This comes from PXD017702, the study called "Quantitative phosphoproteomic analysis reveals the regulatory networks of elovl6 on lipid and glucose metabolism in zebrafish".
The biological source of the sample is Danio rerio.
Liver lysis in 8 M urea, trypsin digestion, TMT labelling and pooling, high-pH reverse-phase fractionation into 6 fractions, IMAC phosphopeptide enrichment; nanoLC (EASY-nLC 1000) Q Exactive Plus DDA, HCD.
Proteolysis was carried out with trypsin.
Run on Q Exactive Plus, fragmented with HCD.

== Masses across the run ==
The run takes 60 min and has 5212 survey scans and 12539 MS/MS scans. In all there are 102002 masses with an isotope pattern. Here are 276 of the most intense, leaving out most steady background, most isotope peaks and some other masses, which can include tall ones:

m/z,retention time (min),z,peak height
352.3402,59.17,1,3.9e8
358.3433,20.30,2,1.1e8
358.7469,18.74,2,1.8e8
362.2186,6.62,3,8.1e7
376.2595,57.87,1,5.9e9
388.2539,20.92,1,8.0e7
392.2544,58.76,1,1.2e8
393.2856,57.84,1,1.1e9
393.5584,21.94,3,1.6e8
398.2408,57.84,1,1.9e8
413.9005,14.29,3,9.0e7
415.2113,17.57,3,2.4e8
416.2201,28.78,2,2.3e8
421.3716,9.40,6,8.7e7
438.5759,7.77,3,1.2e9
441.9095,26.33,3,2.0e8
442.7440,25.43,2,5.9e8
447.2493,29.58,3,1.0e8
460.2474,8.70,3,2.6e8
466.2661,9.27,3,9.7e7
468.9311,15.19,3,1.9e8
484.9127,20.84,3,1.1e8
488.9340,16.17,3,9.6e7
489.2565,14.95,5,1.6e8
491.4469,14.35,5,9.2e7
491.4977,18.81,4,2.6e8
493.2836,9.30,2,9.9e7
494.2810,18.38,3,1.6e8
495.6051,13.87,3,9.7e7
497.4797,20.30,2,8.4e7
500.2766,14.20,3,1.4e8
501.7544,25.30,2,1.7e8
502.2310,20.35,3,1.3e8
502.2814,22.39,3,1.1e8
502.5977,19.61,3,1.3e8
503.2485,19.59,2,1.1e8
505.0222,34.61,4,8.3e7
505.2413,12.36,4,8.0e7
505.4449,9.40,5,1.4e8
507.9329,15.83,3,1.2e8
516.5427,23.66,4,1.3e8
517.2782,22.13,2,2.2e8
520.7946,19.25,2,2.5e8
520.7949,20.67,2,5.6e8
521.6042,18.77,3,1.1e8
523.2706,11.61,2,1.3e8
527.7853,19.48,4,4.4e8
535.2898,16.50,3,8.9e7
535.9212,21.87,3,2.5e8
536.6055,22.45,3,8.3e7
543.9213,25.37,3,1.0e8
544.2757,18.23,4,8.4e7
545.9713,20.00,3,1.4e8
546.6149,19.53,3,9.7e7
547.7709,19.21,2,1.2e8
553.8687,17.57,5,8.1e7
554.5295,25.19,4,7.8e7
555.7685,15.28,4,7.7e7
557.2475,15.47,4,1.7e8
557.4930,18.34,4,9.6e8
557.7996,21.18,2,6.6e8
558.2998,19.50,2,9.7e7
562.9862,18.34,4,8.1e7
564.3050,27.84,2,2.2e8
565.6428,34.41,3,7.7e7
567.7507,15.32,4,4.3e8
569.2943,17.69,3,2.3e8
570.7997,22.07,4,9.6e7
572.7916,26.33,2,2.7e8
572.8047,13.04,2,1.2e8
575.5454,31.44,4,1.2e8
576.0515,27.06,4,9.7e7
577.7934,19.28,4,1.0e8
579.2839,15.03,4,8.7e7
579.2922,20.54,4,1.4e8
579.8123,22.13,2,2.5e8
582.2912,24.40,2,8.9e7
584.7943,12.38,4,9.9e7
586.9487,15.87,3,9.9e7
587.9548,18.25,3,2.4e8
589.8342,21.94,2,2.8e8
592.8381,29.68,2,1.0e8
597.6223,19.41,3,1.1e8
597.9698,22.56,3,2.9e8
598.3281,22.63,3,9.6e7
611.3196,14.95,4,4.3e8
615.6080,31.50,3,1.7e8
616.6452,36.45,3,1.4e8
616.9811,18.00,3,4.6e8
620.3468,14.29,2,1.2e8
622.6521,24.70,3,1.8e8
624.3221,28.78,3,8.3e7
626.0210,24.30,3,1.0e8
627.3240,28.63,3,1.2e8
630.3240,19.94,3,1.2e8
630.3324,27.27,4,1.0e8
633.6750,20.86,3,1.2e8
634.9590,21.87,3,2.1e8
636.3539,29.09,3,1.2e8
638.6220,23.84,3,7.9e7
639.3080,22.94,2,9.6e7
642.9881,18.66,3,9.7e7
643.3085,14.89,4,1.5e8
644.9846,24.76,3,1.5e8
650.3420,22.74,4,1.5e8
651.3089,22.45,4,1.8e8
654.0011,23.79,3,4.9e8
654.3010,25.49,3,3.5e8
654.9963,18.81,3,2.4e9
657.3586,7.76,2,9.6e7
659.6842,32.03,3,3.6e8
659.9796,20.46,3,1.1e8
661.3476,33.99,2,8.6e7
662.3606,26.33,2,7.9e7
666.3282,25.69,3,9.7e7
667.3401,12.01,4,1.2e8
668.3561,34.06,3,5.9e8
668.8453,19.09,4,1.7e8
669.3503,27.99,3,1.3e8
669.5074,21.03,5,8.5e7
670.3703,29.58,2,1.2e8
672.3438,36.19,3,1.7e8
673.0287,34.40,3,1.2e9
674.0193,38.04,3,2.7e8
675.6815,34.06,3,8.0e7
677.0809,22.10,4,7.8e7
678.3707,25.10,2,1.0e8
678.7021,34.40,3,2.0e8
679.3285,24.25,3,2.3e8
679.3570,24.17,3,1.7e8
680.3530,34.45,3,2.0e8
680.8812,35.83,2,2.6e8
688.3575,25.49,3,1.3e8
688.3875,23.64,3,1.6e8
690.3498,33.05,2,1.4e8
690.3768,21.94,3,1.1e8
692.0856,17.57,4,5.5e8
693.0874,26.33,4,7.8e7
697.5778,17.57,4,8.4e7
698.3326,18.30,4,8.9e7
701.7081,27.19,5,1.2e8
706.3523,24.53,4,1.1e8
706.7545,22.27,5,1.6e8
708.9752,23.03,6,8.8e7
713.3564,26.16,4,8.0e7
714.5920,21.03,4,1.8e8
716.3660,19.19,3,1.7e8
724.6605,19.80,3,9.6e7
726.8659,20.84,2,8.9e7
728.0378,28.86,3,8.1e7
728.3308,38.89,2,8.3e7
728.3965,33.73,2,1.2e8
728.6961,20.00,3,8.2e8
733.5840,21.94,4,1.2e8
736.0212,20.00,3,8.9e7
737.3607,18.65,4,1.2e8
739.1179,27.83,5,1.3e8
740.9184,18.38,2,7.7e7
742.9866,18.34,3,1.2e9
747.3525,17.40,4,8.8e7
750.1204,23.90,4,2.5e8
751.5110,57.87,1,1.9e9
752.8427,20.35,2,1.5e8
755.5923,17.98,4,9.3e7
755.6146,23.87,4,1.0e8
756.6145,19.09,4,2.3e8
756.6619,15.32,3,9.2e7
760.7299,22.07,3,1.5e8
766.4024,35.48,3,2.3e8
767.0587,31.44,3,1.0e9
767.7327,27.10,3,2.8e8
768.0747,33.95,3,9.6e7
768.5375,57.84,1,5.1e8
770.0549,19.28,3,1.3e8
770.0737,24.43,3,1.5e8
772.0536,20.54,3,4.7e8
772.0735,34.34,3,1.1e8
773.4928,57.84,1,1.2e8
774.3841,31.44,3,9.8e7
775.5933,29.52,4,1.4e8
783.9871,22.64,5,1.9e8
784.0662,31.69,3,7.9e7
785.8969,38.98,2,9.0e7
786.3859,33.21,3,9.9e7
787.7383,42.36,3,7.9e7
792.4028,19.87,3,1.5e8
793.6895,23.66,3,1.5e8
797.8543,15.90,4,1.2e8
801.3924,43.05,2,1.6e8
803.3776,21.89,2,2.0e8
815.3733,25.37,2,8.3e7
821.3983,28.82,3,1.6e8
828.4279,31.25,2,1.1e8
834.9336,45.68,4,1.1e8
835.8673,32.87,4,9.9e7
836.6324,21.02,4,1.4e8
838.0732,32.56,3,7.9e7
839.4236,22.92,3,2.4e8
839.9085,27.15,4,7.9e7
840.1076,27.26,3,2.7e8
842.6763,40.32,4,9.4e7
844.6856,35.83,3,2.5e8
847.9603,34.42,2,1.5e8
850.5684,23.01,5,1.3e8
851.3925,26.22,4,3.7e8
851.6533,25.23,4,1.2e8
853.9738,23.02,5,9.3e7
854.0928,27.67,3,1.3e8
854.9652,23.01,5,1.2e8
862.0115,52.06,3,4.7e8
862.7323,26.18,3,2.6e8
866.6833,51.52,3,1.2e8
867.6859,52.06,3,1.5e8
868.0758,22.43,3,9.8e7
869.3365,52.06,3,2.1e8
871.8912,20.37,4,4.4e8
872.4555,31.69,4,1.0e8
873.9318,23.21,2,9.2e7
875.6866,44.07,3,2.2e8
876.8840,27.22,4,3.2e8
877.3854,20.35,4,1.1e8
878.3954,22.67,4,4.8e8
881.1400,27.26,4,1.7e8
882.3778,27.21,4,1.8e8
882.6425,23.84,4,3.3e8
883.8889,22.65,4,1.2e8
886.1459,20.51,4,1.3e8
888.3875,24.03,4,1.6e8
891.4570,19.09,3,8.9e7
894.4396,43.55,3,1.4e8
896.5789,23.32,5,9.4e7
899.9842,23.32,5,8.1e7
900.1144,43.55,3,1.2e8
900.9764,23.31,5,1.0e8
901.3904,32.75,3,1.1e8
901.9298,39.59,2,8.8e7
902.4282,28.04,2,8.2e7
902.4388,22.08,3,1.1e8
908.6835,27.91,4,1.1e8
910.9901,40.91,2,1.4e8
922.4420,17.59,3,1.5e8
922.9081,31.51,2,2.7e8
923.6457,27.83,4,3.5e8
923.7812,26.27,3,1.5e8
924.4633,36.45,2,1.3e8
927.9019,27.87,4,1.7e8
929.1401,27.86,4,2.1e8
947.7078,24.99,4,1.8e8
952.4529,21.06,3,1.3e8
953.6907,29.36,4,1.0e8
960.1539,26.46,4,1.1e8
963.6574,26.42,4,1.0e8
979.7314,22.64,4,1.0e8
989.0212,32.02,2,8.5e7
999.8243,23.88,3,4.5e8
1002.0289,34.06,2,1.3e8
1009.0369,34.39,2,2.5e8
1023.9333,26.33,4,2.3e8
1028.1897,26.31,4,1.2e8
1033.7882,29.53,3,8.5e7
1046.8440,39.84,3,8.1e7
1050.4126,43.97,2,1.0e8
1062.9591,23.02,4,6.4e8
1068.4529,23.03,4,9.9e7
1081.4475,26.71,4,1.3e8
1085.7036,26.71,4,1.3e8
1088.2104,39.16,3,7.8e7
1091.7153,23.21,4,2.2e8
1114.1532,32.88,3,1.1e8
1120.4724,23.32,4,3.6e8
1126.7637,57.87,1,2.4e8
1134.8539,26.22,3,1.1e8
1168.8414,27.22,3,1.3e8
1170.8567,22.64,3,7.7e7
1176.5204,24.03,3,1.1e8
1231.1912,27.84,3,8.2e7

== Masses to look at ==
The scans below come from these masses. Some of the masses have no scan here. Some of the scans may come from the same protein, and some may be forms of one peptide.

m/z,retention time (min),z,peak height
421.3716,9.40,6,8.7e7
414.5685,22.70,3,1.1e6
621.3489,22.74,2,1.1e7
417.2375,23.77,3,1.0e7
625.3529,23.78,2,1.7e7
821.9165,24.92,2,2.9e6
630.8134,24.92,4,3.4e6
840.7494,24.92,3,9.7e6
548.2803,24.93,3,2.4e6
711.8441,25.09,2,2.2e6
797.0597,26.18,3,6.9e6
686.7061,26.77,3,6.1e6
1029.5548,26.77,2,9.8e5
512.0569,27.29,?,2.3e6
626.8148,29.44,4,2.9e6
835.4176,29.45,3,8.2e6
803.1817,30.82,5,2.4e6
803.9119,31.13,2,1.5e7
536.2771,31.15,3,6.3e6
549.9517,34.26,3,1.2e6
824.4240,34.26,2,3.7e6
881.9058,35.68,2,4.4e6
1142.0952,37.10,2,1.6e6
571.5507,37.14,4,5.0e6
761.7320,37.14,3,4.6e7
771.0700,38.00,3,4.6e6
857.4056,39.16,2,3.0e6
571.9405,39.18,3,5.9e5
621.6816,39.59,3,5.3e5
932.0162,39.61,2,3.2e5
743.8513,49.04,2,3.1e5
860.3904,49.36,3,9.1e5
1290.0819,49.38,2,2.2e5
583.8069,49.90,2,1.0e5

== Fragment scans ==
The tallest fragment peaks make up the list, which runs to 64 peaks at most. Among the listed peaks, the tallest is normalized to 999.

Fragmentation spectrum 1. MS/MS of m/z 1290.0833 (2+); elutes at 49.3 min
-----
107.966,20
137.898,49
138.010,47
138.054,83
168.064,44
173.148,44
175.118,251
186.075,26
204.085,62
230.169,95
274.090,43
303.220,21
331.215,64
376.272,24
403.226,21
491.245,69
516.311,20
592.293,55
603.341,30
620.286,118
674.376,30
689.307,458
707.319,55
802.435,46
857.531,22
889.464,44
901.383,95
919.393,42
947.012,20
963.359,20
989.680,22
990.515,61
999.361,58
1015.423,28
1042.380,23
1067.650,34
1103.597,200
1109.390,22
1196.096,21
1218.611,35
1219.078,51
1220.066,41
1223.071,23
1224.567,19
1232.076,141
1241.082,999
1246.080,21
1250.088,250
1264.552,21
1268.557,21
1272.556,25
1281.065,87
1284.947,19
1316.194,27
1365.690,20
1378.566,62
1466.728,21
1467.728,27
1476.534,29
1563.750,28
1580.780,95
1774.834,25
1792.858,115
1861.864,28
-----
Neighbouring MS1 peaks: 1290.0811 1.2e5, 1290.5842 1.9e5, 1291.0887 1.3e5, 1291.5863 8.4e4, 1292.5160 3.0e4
Peak identities: 175.118 [y1], 403.226 [y3], 516.311 [y4], 603.341 [y5], 674.376 [y6], 802.435 [y8], 889.464 [y9], 990.515 [y10], 1103.597 [y11], 1365.690 [y13], 1466.728 [y14], 1580.780 [y15], 1792.858 [y17], 331.215 [b1], 491.245 [b2], 620.286 [b3], 999.361 [b6], 1476.534 [b10], 1563.750 [y15-NH3], 1774.834 [y17-H2O], 1861.864 [y18-H3PO4], 689.307 [b4-H3PO4], 901.383 [b6-H3PO4], 1015.423 [b7-H3PO4], 1378.566 [b10-H3PO4], 303.220 [a1], 592.293 [a3], 1241.082 [prec-H3PO4(2+)], 1281.065 [prec-H2O(2+)], 230.169 [tag ion], 1467.728 [y14 13C]
Hits:
1) (+229.16)-TC(+57.02)ES(+79.97)PDNTFDLTSGAASLLDR (99%)

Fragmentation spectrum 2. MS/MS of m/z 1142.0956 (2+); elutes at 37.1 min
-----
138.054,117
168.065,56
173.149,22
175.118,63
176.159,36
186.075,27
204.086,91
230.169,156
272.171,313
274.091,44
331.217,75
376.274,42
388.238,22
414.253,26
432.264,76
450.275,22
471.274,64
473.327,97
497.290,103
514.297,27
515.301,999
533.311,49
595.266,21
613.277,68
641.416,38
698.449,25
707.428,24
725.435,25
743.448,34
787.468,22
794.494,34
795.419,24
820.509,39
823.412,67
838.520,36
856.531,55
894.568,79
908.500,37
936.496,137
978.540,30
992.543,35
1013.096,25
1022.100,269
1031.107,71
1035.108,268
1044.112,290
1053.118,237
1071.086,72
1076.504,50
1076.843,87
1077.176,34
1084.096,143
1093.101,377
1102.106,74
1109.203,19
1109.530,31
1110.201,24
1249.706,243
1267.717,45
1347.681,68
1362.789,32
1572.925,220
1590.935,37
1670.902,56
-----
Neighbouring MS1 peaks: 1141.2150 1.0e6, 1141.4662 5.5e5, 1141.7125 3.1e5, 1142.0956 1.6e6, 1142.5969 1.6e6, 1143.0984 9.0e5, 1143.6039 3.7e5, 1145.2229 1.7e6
Peak identities: 175.118 [y1], 272.171 [y2], 992.543 [y6], 1347.681 [y9], 1670.902 [y12], 331.217 [b1], 432.264 [b2], 613.277 [b3], 823.412 [b5], 936.496 [b6], 698.449 [y4-H3PO4], 894.568 [y6-H3PO4], 1249.706 [y9-H3PO4], 1362.789 [y10-H3PO4], 1572.925 [y12-H3PO4], 414.253 [b2-H2O], 515.301 [b3-H3PO4], 595.266 [b3-H2O], 725.435 [b5-H3PO4], 838.520 [b6-H3PO4], 795.419 [a5], 908.500 [a6], 1093.101 [prec-H3PO4(2+)], 230.169 [tag ion]
Hits:
1) (+229.16)-TTT(+79.97)PIIPEEPVK(+229.16)S(+79.97)PR (99%)

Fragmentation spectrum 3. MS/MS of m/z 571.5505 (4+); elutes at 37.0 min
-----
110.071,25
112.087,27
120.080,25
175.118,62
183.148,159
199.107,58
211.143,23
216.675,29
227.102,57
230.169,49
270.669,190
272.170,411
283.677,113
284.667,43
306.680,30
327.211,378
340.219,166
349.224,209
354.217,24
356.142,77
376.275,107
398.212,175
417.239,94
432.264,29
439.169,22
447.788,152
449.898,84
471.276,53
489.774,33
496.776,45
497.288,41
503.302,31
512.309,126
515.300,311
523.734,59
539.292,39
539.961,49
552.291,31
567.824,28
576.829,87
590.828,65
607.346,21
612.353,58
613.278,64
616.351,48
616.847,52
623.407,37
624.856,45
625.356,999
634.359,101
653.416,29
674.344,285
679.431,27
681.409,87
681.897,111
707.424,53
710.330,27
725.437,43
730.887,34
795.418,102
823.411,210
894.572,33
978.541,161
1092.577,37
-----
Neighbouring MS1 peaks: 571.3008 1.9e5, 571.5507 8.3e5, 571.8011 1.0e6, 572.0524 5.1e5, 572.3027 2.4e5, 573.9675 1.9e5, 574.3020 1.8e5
The same neutral mass as scan 2, in a different charge state and at about the same time. Recurring here: scan 2's b2, b3, b5, y1 and y2.
Peak identities: 175.118 [y1], 272.170 [y2], 439.169 [y3], 496.776 [y6(2+)], 674.344 [y9(2+)], 449.898 [y9(3+)], 730.887 [y10(2+)], 432.264 [b2], 613.278 [b3], 710.330 [b4], 823.411 [b5], 894.572 [y6-H3PO4], 447.788 [y6-H3PO4(2+)], 512.309 [y7-H3PO4(2+)], 552.291 [y7-H2O(2+)], 576.829 [y8-H3PO4(2+)], 625.356 [y9-H3PO4(2+)], 681.897 [y10-H3PO4(2+)], 515.300 [b3-H3PO4], 612.353 [b4-H3PO4], 725.437 [b5-H3PO4], 795.418 [a5], 183.148 [PI-CO internal], 199.107 [PE-CO internal], 211.143 [PI internal], 227.102 [PE internal], 356.142 [PEE internal], 112.087 [imm(R-NH3)], 230.169 [tag ion]
Hits:
1) (+229.16)-TTT(+79.97)PIIPEEPVK(+229.16)S(+79.97)PR (95%)

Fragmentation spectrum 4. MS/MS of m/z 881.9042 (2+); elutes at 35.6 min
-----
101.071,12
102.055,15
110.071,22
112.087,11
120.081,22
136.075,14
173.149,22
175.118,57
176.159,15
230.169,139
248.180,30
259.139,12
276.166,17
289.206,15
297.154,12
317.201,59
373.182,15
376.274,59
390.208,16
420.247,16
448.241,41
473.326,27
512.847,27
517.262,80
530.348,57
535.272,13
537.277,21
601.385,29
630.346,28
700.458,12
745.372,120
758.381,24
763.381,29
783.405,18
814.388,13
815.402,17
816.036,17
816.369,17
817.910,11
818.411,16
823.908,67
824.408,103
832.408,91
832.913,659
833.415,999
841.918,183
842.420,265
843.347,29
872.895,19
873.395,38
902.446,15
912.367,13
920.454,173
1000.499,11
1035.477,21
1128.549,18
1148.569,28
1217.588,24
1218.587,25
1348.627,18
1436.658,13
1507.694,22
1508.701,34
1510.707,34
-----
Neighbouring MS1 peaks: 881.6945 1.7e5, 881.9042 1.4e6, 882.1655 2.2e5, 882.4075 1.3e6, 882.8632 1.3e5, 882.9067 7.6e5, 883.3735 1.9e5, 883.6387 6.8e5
Peak identities: 175.118 [y1], 276.166 [y2], 390.208 [y3], 537.277 [y4], 833.415 [y7], 920.454 [y8], 1035.477 [y9], 1148.569 [y10], 317.201 [b1], 448.241 [b2], 843.347 [b5], 259.139 [y2-NH3], 373.182 [y3-NH3], 902.446 [y8-H2O], 1217.588 [y11-H3PO4], 1348.627 [y12-H3PO4], 517.262 [b3-H3PO4], 630.346 [b4-H3PO4], 745.372 [b5-H3PO4], 832.408 [b6-H3PO4], 912.367 [b6-H2O], 1000.499 [b8-H3PO4], 1128.549 [b9-H3PO4], 289.206 [a1], 420.247 [a2], 832.913 [prec-H3PO4(2+)], 872.895 [prec-H2O(2+)], 873.395 [prec-NH3(2+)], 297.154 [PAQ internal], 101.071 [imm(Q)], 112.087 [imm(R-NH3)], 120.081 [imm(F)], 230.169 [tag ion], 1218.587 [y11-H3PO4 13C]
Hits:
1) (+229.16)-SMS(+79.97)LDSPAQFNTR (98%)

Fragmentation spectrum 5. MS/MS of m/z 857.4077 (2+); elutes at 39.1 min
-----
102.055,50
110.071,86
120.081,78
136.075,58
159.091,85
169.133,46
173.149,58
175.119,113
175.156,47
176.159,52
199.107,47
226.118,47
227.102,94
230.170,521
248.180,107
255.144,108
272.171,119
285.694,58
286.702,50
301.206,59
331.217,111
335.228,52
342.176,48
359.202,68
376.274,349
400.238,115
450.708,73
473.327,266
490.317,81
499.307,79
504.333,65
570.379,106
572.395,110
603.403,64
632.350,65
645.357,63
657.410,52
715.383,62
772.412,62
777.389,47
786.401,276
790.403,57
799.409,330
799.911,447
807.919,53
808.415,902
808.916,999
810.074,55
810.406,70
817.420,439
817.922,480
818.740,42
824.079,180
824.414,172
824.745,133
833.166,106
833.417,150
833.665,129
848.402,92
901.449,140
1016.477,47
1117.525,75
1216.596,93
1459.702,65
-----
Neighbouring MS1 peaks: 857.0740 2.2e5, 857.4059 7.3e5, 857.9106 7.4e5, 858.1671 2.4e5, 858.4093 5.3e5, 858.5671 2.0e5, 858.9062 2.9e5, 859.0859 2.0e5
Peak identities: 175.119 [y1], 272.171 [y2], 359.202 [y3], 772.412 [y6], 901.449 [y7], 1016.477 [y8], 1117.525 [y9], 1216.596 [y10], 331.217 [b1], 255.144 [y2-NH3], 342.176 [y3-NH3], 400.238 [b2-H3PO4], 499.307 [b3-H3PO4], 715.383 [b5-H3PO4], 808.415 [prec-H3PO4(2+)], 848.402 [prec-H2O(2+)], 102.055 [imm(E)], 159.091 [imm(W)], 230.170 [tag ion], 808.916 [prec-H3PO4(2+) 13C]
Hits:
1) (+229.16)-TS(+79.97)VTDENWLSPR (98%)

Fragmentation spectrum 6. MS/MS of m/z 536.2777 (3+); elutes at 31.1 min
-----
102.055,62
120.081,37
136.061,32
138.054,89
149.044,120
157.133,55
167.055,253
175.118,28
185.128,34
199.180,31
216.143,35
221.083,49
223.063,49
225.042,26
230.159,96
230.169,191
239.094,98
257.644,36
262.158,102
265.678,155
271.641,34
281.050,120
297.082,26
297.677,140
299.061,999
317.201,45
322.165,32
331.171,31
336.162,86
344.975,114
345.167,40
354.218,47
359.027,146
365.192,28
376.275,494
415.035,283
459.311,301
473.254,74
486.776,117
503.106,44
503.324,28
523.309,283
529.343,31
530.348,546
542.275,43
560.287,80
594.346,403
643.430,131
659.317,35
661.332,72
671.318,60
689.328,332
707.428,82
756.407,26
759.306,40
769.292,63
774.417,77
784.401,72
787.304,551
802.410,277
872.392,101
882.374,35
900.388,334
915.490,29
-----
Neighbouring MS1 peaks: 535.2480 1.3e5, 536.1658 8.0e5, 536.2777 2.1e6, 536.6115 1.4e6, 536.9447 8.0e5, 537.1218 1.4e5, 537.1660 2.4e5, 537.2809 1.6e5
Peak identities: 376.275 [y1], 523.309 [y2], 262.158 [y2(2+)], 594.346 [y3], 297.677 [y3(2+)], 707.428 [y4], 354.218 [y4(2+)], 317.201 [b1], 787.304 [b5], 900.388 [b6], 459.311 [y2-CH4SO], 230.159 [y2-CH4SO(2+)], 530.348 [y3-CH4SO], 265.678 [y3-CH4SO(2+)], 643.430 [y4-CH4SO], 473.254 [b3-H3PO4], 560.287 [b4-H3PO4], 689.328 [b5-H3PO4], 769.292 [b5-H2O], 802.410 [b6-H3PO4], 882.374 [b6-H2O], 915.490 [b7-H3PO4], 759.306 [a5], 872.392 [a6], 102.055 [imm(E)], 230.169 [tag ion]
Hits:
1) (+229.16)-SSS(+79.97)SELLAM(+15.99)K(+229.16) (45%)
2) (+229.16)-SS(+79.97)SSELLAM(+15.99)K(+229.16) (45%)
3) (+229.16)-SSSS(+79.97)ELLAM(+15.99)K(+229.16) (5%)

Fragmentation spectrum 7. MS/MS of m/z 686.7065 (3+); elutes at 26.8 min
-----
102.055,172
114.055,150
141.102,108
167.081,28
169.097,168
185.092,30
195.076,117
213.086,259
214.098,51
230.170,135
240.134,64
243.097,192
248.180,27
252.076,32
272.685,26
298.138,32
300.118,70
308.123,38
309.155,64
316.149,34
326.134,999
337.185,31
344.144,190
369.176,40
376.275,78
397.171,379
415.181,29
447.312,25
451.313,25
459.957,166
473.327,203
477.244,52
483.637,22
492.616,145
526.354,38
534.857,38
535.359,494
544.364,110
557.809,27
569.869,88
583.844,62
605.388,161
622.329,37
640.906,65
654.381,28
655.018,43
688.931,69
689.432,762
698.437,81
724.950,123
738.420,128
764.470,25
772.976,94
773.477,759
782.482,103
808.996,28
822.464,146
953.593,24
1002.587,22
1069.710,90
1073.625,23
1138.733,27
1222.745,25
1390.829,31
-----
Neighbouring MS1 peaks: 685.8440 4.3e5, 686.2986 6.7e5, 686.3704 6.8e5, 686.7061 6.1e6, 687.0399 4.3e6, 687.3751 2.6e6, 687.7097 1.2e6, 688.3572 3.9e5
Peak identities: 376.275 [y1], 473.327 [y2], 544.364 [y3], 272.685 [y3(2+)], 451.313 [y4(2+)], 1069.710 [y6], 535.359 [y6(2+)], 654.381 [y8(2+)], 738.420 [y10(2+)], 822.464 [y12(2+)], 114.055 [b1], 243.097 [b2], 344.144 [b3], 415.181 [b4], 526.354 [y3-H2O], 1138.733 [y7-H3PO4], 569.869 [y7-H3PO4(2+)], 605.388 [y8-H3PO4(2+)], 640.906 [y9-H3PO4(2+)], 689.432 [y10-H3PO4(2+)], 724.950 [y11-H3PO4(2+)], 773.477 [y12-H3PO4(2+)], 808.996 [y13-H3PO4(2+)], 326.134 [b3-H2O], 397.171 [b4-H2O], 316.149 [a3], 141.102 [AP-CO internal], 169.097 [AP internal], 240.134 [APA internal], 337.185 [APAP internal], 102.055 [imm(E)], 230.170 [tag ion]
Hits:
1) (+42.01)-AETAPAPAAS(+79.97)PAK(+229.16)APK(+229.16) (99%)

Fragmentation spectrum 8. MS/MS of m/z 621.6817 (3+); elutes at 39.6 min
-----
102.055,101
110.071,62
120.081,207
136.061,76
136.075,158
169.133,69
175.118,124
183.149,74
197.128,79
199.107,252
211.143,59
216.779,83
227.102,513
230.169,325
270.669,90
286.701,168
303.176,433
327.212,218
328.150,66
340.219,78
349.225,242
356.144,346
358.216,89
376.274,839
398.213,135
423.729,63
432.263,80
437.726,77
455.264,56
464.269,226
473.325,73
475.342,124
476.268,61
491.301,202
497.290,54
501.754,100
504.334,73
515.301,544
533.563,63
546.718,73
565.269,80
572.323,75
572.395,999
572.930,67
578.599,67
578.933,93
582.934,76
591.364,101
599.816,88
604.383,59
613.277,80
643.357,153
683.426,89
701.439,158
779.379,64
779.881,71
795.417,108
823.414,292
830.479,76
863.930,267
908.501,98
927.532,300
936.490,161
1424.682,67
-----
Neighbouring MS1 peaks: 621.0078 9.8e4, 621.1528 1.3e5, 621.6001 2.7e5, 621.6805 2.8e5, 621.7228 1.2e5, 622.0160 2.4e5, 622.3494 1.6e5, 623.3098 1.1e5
Relative to scan 3, the neutral mass is about 420.15 Da lighter. The peaks in common include scan 3's b2, b3 and b5. Moved by the same mass, divided by the ion's charge: scan 3's y6(2+) to 286.701 (y3(2+) here), y9(2+) to 464.269 (y6(2+) here).
Peak identities: 376.274 [y1], 475.342 [y2], 572.395 [y3], 286.701 [y3(2+)], 701.439 [y4], 830.479 [y5], 927.532 [y6], 464.269 [y6(2+)], 432.263 [b2], 613.277 [b3], 823.414 [b5], 936.490 [b6], 683.426 [y4-H2O], 455.264 [y6-H2O(2+)], 515.301 [b3-H3PO4], 795.417 [a5], 908.501 [a6], 169.133 [PV-CO internal], 183.149 [PI-CO internal], 197.128 [PV internal], 199.107 [PE-CO internal], 211.143 [PI internal], 227.102 [PE internal], 356.144 [PEE internal], 102.055 [imm(E)], 230.169 [tag ion]
Hits:
1) (+229.16)-TTT(+79.97)PIIPEEPVK(+229.16) (95%)

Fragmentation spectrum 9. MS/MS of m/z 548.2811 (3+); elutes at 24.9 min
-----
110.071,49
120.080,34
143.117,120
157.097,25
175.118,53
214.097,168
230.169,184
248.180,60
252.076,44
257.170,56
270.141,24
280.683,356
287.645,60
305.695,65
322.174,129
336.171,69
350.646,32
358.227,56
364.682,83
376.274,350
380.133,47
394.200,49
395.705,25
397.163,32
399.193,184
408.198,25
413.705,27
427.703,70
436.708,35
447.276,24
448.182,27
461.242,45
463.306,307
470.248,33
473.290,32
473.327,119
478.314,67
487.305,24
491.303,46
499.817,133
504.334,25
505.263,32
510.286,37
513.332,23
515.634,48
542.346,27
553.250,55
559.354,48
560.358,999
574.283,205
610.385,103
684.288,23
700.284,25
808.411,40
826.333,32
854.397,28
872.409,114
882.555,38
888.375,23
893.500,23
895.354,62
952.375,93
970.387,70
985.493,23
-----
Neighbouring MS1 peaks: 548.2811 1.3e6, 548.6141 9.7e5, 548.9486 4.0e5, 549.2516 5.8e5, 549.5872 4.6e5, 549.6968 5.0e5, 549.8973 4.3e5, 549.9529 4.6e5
Peak identities: 376.274 [y1], 463.306 [y2], 560.358 [y3], 280.683 [y3(2+)], 358.227 [b1], 505.263 [b2], 826.333 [b5], 970.387 [b7], 542.346 [y3-H2O], 574.283 [b3-H3PO4], 895.354 [b6-H2O], 872.409 [b7-H3PO4], 952.375 [b7-H2O], 985.493 [b8-H3PO4], 230.169 [tag ion]
Hits:
1) (+229.16)-QM(+15.99)S(+79.97)PGSGIPSK(+229.16) (99%)

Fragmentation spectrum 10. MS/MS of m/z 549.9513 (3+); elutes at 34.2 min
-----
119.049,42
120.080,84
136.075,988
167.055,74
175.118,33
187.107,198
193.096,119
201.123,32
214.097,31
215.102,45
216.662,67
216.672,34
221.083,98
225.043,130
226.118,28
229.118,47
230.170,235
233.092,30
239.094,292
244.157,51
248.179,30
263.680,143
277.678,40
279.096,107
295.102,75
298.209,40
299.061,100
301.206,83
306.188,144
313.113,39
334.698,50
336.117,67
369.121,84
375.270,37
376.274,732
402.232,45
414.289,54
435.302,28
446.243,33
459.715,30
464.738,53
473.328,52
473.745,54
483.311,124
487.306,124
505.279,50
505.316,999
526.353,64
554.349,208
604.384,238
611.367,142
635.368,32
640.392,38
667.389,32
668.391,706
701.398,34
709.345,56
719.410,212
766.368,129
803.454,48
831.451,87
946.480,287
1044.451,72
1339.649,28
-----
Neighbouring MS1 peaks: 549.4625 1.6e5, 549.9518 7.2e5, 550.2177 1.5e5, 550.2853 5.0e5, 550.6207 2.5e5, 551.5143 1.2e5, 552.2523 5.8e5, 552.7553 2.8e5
Peak identities: 376.274 [y1], 505.316 [y2], 604.384 [y3], 719.410 [y4], 301.206 [b1], 414.289 [b2], 709.345 [b5], 766.368 [b6], 1044.451 [b8], 487.306 [y2-H2O], 244.157 [y2-H2O(2+)], 701.398 [y4-H2O], 483.311 [b3-H3PO4], 554.349 [b4-H3PO4], 611.367 [b5-H3PO4], 668.391 [b6-H3PO4], 831.451 [b7-H3PO4], 946.480 [b8-H3PO4], 187.107 [DV-CO internal], 201.123 [VE-CO internal], 215.102 [DV internal], 229.118 [VE internal], 279.096 [YD internal], 336.117 [GYD internal], 136.075 [imm(Y)], 230.170 [tag ion]
Hits:
1) (+229.16)-ALS(+79.97)AGGYDVEK(+229.16) (99%)

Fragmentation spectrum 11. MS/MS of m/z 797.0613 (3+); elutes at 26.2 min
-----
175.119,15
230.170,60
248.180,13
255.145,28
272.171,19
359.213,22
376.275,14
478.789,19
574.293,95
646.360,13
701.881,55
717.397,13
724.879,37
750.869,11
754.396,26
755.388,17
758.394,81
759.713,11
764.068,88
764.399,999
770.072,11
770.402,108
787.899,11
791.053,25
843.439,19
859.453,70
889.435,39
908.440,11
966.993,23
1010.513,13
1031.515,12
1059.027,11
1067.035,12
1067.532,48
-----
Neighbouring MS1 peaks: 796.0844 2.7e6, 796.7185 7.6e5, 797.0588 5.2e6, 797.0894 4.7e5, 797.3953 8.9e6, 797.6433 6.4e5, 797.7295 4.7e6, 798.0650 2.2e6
Peak identities: 175.119 [y1], 272.171 [y2], 574.293 [y6], 889.435 [y9], 724.879 [y12(2+)], 359.213 [b1], 646.360 [b4], 717.397 [b5], 750.869 [b10(2+)], 908.440 [b13(2+)], 255.145 [y2-NH3], 787.899 [y14-H3PO4(2+)], 843.439 [b7-H3PO4], 701.881 [b10-H3PO4(2+)], 859.453 [b13-H3PO4(2+)], 966.993 [b16-H3PO4(2+)], 1010.513 [b17-H3PO4(2+)], 764.399 [prec-H3PO4(3+)], 791.053 [prec-H2O(3+)], 230.170 [tag ion]
Hits:
1) (+229.16)-ESSLAGS(+79.97)K(+229.16)SDLSN(+0.98)GSASPR (90%)

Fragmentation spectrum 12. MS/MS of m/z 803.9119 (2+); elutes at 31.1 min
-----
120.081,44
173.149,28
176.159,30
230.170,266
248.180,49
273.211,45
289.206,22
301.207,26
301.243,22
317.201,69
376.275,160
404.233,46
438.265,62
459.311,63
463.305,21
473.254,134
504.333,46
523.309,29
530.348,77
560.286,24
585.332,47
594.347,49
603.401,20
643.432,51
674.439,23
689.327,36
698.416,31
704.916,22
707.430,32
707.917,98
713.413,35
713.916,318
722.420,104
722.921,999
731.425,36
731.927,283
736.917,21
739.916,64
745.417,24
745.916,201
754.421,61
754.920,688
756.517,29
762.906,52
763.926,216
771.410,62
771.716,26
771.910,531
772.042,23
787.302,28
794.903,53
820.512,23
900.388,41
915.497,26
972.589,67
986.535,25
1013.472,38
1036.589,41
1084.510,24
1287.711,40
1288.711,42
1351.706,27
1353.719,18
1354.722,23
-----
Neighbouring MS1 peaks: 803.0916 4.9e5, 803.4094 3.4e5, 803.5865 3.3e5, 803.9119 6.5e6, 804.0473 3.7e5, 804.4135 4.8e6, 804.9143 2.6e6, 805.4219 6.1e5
Peak identities: 376.275 [y1], 523.309 [y2], 594.347 [y3], 707.430 [y4], 820.512 [y5], 1036.589 [y7], 317.201 [b1], 404.233 [b2], 787.302 [b5], 900.388 [b6], 1013.472 [b7], 1084.510 [b8], 459.311 [y2-CH4SO], 530.348 [y3-CH4SO], 643.432 [y4-CH4SO], 756.517 [y5-CH4SO], 972.589 [y7-CH4SO], 473.254 [b3-H3PO4], 560.286 [b4-H3PO4], 689.327 [b5-H3PO4], 915.497 [b7-H3PO4], 986.535 [b8-H3PO4], 289.206 [a1], 754.920 [prec-H3PO4(2+)], 771.910 [prec-CH4SO(2+)], 794.903 [prec-H2O(2+)], 230.170 [tag ion]
Hits:
1) (+229.16)-SSS(+79.97)SELLAM(+15.99)K(+229.16) (95%)

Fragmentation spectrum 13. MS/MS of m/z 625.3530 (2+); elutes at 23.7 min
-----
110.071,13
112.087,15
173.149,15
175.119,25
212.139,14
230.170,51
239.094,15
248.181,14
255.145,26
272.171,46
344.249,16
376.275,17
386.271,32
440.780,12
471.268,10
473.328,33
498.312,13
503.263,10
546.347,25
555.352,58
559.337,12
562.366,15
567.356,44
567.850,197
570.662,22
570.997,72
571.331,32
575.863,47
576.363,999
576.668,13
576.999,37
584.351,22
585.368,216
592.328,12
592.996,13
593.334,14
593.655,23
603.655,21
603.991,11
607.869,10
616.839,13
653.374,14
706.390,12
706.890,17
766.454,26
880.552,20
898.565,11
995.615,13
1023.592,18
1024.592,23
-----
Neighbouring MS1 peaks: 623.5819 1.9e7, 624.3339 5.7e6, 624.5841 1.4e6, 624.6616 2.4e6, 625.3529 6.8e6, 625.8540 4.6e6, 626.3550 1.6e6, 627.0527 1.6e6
Peak identities: 175.119 [y1], 272.171 [y2], 471.268 [y4], 584.351 [y5], 386.271 [b1], 255.145 [y2-NH3], 653.374 [y6-H3PO4], 766.454 [y7-H3PO4], 880.552 [b6-H3PO4], 440.780 [b6-H3PO4(2+)], 576.363 [prec-H3PO4(2+)], 616.839 [prec-NH3(2+)], 112.087 [imm(R-NH3)], 230.170 [tag ion]
Hits:
1) (+229.16)-RLS(+79.97)LAQPR (99%)

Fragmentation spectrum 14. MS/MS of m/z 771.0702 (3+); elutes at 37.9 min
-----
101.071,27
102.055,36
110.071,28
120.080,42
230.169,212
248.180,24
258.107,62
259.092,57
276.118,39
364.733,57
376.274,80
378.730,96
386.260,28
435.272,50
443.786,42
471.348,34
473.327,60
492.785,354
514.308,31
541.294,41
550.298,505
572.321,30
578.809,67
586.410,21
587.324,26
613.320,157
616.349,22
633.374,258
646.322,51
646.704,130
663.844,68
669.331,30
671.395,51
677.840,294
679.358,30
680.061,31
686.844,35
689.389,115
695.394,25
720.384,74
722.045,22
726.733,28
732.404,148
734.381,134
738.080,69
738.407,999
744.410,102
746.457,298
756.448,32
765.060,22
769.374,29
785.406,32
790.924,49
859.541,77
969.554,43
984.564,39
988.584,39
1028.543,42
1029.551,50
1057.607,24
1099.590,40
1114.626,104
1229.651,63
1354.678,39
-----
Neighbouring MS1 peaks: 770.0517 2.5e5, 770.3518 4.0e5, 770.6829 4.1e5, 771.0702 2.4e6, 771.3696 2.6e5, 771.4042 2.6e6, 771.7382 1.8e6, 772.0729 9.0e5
Peak identities: 859.541 [y5], 988.584 [y6], 1099.590 [b9], 1057.607 [y7-H3PO4], 1114.626 [y8-H3PO4], 1354.678 [b12-H3PO4], 738.407 [prec-H3PO4(3+)], 765.060 [prec-H2O(3+)], 258.107 [AEG internal], 101.071 [imm(Q)], 102.055 [imm(E)], 230.169 [tag ion]
Hits:
1) (+229.16)-GLINSAEGQGS(+79.97)ENGRK(+229.16)R (70%)

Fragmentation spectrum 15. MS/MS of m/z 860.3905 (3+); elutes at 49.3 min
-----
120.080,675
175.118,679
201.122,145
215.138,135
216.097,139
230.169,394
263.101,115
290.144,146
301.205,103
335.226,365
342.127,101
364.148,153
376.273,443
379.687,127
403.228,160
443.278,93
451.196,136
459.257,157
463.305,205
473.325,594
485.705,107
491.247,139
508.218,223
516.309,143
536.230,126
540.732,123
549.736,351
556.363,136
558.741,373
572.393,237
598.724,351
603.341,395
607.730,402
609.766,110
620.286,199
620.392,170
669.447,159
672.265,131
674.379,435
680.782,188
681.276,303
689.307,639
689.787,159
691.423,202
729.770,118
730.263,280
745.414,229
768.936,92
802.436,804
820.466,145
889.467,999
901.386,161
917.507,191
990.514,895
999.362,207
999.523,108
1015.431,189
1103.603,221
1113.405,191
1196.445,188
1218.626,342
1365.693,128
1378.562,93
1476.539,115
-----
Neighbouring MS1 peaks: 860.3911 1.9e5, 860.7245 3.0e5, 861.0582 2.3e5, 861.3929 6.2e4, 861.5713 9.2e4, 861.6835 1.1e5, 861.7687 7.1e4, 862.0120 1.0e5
Same neutral mass as scan 1, in a different charge state and at about the same time. Recurring here: scan 1's y4, y5, y6, y8, y9, y10, y11 and y13.
Peak identities: 175.118 [y1], 290.144 [y2], 403.228 [y3], 516.309 [y4], 603.341 [y5], 674.379 [y6], 745.414 [y7], 802.436 [y8], 889.467 [y9], 990.514 [y10], 1103.603 [y11], 1218.626 [y12], 1365.693 [y13], 491.247 [b2], 620.286 [b3], 999.362 [b6], 1113.405 [b7], 1476.539 [b10], 689.307 [b4-H3PO4], 901.386 [b6-H3PO4], 1015.431 [b7-H3PO4], 1196.445 [b8-H2O], 1378.562 [b10-H3PO4], 201.122 [SL internal], 215.138 [LT internal], 216.097 [NT internal], 263.101 [FD internal], 364.148 [TFD internal], 120.080 [imm(F)], 230.169 [tag ion]
Hits:
1) (+229.16)-TC(+57.02)ES(+79.97)PDNTFDLTSGAASLLDR (99%)

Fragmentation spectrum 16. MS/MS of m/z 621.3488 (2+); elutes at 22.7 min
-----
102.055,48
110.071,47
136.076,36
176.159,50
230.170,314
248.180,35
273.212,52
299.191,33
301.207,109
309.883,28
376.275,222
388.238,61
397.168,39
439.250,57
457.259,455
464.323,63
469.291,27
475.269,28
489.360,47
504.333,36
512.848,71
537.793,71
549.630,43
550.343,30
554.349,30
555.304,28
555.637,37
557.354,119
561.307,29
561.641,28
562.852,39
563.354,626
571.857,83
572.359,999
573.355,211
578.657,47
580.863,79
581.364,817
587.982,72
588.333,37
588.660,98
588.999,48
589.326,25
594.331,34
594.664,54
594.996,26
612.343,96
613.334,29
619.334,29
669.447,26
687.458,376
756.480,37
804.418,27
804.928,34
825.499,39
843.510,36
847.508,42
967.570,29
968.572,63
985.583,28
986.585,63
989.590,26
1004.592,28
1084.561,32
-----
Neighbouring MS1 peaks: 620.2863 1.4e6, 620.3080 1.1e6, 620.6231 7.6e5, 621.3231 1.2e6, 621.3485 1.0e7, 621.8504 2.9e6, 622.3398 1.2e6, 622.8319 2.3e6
Peak identities: 376.275 [y1], 489.360 [y2], 687.458 [y4], 301.207 [b1], 388.238 [b2], 669.447 [y4-H2O], 756.480 [y5-H3PO4], 843.510 [y6-H3PO4], 457.259 [b3-H3PO4], 273.212 [a1], 572.359 [prec-H3PO4(2+)], 612.343 [prec-H2O(2+)], 230.170 [tag ion]
Hits:
1) (+229.16)-ASS(+79.97)PTIK(+229.16) (99%)

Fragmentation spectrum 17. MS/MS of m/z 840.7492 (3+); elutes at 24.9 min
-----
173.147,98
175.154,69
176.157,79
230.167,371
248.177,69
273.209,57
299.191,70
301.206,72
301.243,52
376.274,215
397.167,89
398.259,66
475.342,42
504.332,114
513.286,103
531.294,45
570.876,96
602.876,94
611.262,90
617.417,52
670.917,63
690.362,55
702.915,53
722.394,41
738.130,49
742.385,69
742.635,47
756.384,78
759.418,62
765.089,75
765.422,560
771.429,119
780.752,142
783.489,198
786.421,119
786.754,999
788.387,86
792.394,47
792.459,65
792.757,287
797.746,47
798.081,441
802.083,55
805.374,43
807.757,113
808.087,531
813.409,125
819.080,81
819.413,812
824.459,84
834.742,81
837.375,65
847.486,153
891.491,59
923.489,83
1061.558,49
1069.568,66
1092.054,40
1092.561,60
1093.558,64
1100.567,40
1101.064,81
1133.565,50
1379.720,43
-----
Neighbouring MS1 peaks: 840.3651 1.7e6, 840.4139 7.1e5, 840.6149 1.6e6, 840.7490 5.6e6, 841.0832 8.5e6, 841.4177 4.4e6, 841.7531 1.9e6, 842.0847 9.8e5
Peak identities: 376.274 [y1], 475.342 [y2], 847.486 [y5], 602.876 [y6(2+)], 702.915 [y8(2+)], 824.459 [y10(2+)], 397.167 [b1], 611.262 [b3], 837.375 [b10(2+)], 783.489 [y5-CH4SO], 570.876 [y6-CH4SO(2+)], 670.917 [y8-CH4SO(2+)], 792.459 [y10-CH4SO(2+)], 398.259 [b2-H3PO4], 513.286 [b3-H3PO4], 788.387 [b10-H3PO4(2+)], 808.087 [prec-H3PO4(3+)], 819.413 [prec-CH4SO(3+)], 834.742 [prec-H2O(3+)], 230.167 [tag ion]
Hits:
1) (+229.16)-S(+79.97)VDM(+15.99)DNEAEK(+229.16)PQM(+15.99)VK(+229.16) (99%)

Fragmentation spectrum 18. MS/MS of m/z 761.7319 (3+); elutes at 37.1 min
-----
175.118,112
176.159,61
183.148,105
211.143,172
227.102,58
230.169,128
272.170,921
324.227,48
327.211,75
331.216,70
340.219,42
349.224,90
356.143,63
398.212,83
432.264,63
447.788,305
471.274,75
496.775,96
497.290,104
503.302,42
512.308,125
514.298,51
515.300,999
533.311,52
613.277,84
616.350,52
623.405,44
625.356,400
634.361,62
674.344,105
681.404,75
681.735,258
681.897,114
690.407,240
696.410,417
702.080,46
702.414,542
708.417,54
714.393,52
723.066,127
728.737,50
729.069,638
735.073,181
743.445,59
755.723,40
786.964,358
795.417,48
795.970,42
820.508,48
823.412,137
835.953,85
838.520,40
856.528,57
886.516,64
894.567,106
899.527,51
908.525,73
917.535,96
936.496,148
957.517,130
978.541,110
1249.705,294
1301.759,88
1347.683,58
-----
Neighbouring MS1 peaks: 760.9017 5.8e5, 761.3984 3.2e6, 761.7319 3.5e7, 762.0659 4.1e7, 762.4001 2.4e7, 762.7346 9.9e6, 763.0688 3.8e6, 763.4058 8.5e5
Same neutral mass as scan 3, at another charge and at about the same time. Shared peaks include scan 3's b2, b3, b5, y1, y2, y6(2+) and y9(2+).
Peak identities: 175.118 [y1], 272.170 [y2], 496.775 [y6(2+)], 1347.683 [y9], 674.344 [y9(2+)], 835.953 [y12(2+)], 331.216 [b1], 432.264 [b2], 613.277 [b3], 823.412 [b5], 936.496 [b6], 894.567 [y6-H3PO4], 447.788 [y6-H3PO4(2+)], 512.308 [y7-H3PO4(2+)], 1249.705 [y9-H3PO4], 625.356 [y9-H3PO4(2+)], 681.897 [y10-H3PO4(2+)], 786.964 [y12-H3PO4(2+)], 515.300 [b3-H3PO4], 838.520 [b6-H3PO4], 957.517 [b13-H3PO4(2+)], 795.417 [a5], 729.069 [prec-H3PO4(3+)], 755.723 [prec-H2O(3+)], 183.148 [PI-CO internal], 211.143 [PI internal], 227.102 [PE internal], 324.227 [PII internal], 356.143 [PEE internal], 230.169 [tag ion]
Hits:
1) (+229.16)-TTT(+79.97)PIIPEEPVK(+229.16)S(+79.97)PR (98%)

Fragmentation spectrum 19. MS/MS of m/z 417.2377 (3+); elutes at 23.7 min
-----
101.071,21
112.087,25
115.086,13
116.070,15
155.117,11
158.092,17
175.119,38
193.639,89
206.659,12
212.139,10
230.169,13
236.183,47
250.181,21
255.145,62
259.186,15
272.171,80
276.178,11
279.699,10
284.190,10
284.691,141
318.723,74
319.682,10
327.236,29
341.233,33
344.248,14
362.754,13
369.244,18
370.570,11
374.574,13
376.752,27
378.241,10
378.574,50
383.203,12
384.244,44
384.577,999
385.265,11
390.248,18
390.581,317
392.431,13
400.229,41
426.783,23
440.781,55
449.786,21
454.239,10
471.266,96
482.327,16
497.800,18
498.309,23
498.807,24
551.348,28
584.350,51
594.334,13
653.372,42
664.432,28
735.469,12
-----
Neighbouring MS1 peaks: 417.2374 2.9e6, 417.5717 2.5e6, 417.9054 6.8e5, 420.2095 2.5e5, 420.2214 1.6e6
Same neutral mass as scan 13, at another charge and at about the same time. Shared peaks include scan 13's y1, y2, y4 and y5.
Peak identities: 175.119 [y1], 272.171 [y2], 400.229 [y3], 471.266 [y4], 584.350 [y5], 193.639 [b1(2+)], 250.181 [b2(2+)], 158.092 [y1-NH3], 255.145 [y2-NH3], 383.203 [y3-NH3], 454.239 [y4-NH3], 653.372 [y6-H3PO4], 482.327 [b2-NH3], 284.691 [b3-H3PO4(2+)], 341.233 [b4-H3PO4(2+)], 376.752 [b5-H3PO4(2+)], 440.781 [b6-H3PO4(2+)], 384.577 [prec-H3PO4(3+)], 101.071 [imm(Q)], 112.087 [imm(R-NH3)], 230.169 [tag ion]
Hits:
1) (+229.16)-RLS(+79.97)LAQPR (99%)

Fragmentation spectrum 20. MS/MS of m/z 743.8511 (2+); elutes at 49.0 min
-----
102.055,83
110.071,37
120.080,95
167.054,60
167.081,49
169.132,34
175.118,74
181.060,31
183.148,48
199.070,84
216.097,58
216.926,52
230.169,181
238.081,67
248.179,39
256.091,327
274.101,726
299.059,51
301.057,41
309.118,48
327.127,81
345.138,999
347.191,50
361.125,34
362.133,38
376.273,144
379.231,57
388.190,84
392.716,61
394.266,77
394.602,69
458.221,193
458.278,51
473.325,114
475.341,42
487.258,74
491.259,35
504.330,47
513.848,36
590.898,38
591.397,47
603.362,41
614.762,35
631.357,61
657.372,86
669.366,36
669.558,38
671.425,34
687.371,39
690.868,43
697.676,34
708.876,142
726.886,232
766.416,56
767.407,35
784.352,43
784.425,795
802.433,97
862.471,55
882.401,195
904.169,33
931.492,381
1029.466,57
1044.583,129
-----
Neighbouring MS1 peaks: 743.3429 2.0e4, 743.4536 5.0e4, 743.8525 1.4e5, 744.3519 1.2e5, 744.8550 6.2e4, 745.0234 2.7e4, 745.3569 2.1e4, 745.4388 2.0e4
Peak identities: 175.118 [y1], 882.401 [y8], 1029.466 [y9], 274.101 [b3], 345.138 [b4], 458.221 [b5], 388.190 [y4-H3PO4], 487.258 [y5-H3PO4], 687.371 [y7-H3PO4], 784.425 [y8-H3PO4], 392.716 [y8-H3PO4(2+)], 931.492 [y9-H3PO4], 1044.583 [y10-H3PO4], 199.070 [b2-H2O], 256.091 [b3-H2O], 327.127 [b4-H2O], 102.055 [a1], 216.097 [SGA internal], 120.080 [imm(F)]
Hits:
1) (+42.01)-SSGALFPSLVS(+79.97)GSR (65%)
2) (+42.01)-SSGALFPSLVSGS(+79.97)R (30%)

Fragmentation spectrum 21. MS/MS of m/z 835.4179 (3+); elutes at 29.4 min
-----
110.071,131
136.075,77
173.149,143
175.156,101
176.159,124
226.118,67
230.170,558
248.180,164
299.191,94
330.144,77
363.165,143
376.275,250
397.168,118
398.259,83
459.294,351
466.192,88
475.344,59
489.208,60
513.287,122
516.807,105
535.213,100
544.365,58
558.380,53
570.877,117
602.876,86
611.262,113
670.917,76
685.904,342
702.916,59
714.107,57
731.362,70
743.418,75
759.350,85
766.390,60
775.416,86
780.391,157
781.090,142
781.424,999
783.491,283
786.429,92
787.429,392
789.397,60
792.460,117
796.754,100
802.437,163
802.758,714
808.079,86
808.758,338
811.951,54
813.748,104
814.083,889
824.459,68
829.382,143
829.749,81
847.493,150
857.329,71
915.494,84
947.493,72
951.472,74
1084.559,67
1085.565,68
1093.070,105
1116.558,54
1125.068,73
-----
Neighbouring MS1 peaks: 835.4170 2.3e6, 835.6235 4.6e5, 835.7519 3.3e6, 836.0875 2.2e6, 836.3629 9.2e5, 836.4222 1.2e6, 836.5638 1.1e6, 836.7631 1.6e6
Compared with scan 17, the neutral mass is about 15.99 Da lighter. Shared peaks include that scan's b1, b3, y1, y2, y5, y6(2+), y8(2+) and y10(2+). Moved by the same mass, divided by the ion's charge: that scan's b10(2+) to 829.382.
Peak identities: 376.275 [y1], 475.344 [y2], 847.493 [y5], 602.876 [y6(2+)], 702.916 [y8(2+)], 824.459 [y10(2+)], 947.493 [y12(2+)], 397.168 [b1], 611.262 [b3], 857.329 [b5], 829.382 [b10(2+)], 558.380 [y3-CH4SO], 783.491 [y5-CH4SO], 570.877 [y6-CH4SO(2+)], 670.917 [y8-CH4SO(2+)], 792.460 [y10-CH4SO(2+)], 915.494 [y12-CH4SO(2+)], 398.259 [b2-H3PO4], 513.287 [b3-H3PO4], 759.350 [b5-H3PO4], 780.391 [b10-H3PO4(2+)], 802.758 [prec-H3PO4(3+)], 814.083 [prec-CH4SO(3+)], 230.170 [tag ion]
Hits:
1) (+229.16)-S(+79.97)VDMDNEAEK(+229.16)PQM(+15.99)VK(+229.16) (99%)

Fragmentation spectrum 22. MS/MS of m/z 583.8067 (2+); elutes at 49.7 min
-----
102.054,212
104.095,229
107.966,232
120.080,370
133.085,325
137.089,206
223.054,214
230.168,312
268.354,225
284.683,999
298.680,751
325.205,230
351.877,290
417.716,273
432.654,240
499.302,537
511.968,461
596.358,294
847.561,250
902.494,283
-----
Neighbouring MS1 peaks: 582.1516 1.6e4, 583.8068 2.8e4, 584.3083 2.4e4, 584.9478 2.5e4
Peak identities: -
Hits: no confident match

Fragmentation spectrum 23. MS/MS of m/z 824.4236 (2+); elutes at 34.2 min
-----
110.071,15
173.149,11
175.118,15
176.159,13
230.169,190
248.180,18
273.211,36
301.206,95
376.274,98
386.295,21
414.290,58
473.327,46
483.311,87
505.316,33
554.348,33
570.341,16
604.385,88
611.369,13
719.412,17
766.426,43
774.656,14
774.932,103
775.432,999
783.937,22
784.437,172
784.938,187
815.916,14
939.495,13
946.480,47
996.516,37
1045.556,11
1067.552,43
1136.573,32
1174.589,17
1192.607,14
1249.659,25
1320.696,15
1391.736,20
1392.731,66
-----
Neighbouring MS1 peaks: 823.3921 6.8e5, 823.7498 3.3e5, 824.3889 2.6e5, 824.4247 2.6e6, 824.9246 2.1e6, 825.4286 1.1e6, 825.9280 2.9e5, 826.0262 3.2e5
Same neutral mass as scan 10, at another charge and at about the same time. Recurring here: scan 10's b1, b2, y1, y2, y3 and y4.
Peak identities: 376.274 [y1], 505.316 [y2], 604.385 [y3], 719.412 [y4], 939.495 [y6], 996.516 [y7], 1067.552 [y8], 301.206 [b1], 414.290 [b2], 1136.573 [y9-H3PO4], 1249.659 [y10-H3PO4], 483.311 [b3-H3PO4], 554.348 [b4-H3PO4], 611.369 [b5-H3PO4], 946.480 [b8-H3PO4], 1045.556 [b9-H3PO4], 1174.589 [b10-H3PO4], 273.211 [a1], 386.295 [a2], 775.432 [prec-H3PO4(2+)], 230.169 [tag ion]
Hits:
1) (+229.16)-ALS(+79.97)AGGYDVEK(+229.16) (99%)

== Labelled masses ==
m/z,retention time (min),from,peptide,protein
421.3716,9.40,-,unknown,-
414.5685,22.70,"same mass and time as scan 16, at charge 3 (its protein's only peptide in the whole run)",(+229.16)-ASS(+79.97)PTIK(+229.16),chd3 (rests on one peptide)
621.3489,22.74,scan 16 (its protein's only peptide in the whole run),(+229.16)-ASS(+79.97)PTIK(+229.16),chd3 (rests on one peptide)
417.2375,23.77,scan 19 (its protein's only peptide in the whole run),(+229.16)-RLS(+79.97)LAQPR,ccdc88c (rests on one peptide)
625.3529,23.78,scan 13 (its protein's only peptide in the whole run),(+229.16)-RLS(+79.97)LAQPR,ccdc88c (rests on one peptide)
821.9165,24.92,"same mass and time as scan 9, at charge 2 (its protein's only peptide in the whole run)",(+229.16)-QM(+15.99)S(+79.97)PGSGIPSK(+229.16),igf2bp1 (rests on one peptide)
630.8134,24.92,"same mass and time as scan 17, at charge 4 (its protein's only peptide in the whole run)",(+229.16)-S(+79.97)VDM(+15.99)DNEAEK(+229.16)PQM(+15.99)VK(+229.16),sh3kbp1 (rests on one peptide)
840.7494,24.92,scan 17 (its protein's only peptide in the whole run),(+229.16)-S(+79.97)VDM(+15.99)DNEAEK(+229.16)PQM(+15.99)VK(+229.16),sh3kbp1 (rests on one peptide)
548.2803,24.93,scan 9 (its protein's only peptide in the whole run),(+229.16)-QM(+15.99)S(+79.97)PGSGIPSK(+229.16),igf2bp1 (rests on one peptide)
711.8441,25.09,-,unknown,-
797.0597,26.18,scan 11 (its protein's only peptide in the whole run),(+229.16)-ESSLAGS(+79.97)K(+229.16)SDLSN(+0.98)GSASPR,sh3kbp1 (rests on one peptide)
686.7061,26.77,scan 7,(+42.01)-AETAPAPAAS(+79.97)PAK(+229.16)APK(+229.16),si:dkey-23a13.17
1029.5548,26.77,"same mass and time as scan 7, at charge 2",(+42.01)-AETAPAPAAS(+79.97)PAK(+229.16)APK(+229.16),si:dkey-23a13.17
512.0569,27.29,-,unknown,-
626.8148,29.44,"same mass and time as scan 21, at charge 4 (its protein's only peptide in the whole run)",(+229.16)-S(+79.97)VDMDNEAEK(+229.16)PQM(+15.99)VK(+229.16),sh3kbp1 (rests on one peptide)
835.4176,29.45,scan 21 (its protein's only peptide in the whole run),(+229.16)-S(+79.97)VDMDNEAEK(+229.16)PQM(+15.99)VK(+229.16),sh3kbp1 (rests on one peptide)
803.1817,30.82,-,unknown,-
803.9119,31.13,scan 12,(+229.16)-SSS(+79.97)SELLAM(+15.99)K(+229.16),znf638
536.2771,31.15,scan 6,(+229.16)-SSS(+79.97)SELLAM(+15.99)K(+229.16) (site uncertain),znf638
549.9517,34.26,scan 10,(+229.16)-ALS(+79.97)AGGYDVEK(+229.16),si:dkey-23a13.17
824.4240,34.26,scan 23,(+229.16)-ALS(+79.97)AGGYDVEK(+229.16),si:dkey-23a13.17
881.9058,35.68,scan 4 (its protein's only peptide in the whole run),(+229.16)-SMS(+79.97)LDSPAQFNTR,usp8 (rests on one peptide)
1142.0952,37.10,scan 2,(+229.16)-TTT(+79.97)PIIPEEPVK(+229.16)S(+79.97)PR,znf638
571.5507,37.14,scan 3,(+229.16)-TTT(+79.97)PIIPEEPVK(+229.16)S(+79.97)PR,znf638
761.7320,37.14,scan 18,(+229.16)-TTT(+79.97)PIIPEEPVK(+229.16)S(+79.97)PR,znf638
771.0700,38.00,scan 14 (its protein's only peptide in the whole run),(+229.16)-GLINSAEGQGS(+79.97)ENGRK(+229.16)R (uncertain),"si:ch211-51a19.5, if the peptide is right (rests on one peptide)"
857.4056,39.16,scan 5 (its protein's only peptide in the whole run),(+229.16)-TS(+79.97)VTDENWLSPR,nfatc3a (rests on one peptide)
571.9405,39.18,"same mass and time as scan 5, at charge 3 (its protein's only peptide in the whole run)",(+229.16)-TS(+79.97)VTDENWLSPR,nfatc3a (rests on one peptide)
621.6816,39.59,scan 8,(+229.16)-TTT(+79.97)PIIPEEPVK(+229.16),znf638
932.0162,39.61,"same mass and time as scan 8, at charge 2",(+229.16)-TTT(+79.97)PIIPEEPVK(+229.16),znf638
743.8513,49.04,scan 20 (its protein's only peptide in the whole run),(+42.01)-SSGALFPSLVS(+79.97)GSR (site uncertain),adrm1b (rests on one peptide)
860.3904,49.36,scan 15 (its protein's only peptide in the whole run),(+229.16)-TC(+57.02)ES(+79.97)PDNTFDLTSGAASLLDR,usp10 (rests on one peptide)
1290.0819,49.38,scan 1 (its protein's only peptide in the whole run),(+229.16)-TC(+57.02)ES(+79.97)PDNTFDLTSGAASLLDR,usp10 (rests on one peptide)
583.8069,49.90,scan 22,unknown,-

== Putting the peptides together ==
- Scans 2, 3, 6, 8, 12 and 18: 3 peptides of Zinc finger protein 638 isoform X1 (znf638, A0AC58G3M4). These scans cover residues 676-685 and 2019-2033 of its 2307 residues.
- Scans 7, 10 and 23: 2 peptides of Histone H1 (si:dkey-23a13.17, A0A140LH24). These scans cover residues 2-17 and 56-66 of its 206 residues.
- Scans 11, 17 and 21: 2 peptides of SH3 domain-containing kinase-binding protein 1 isoform X1 (sh3kbp1, A0AC58IRQ0). These scans cover residues 78-96 and 241-255 of its 645 residues.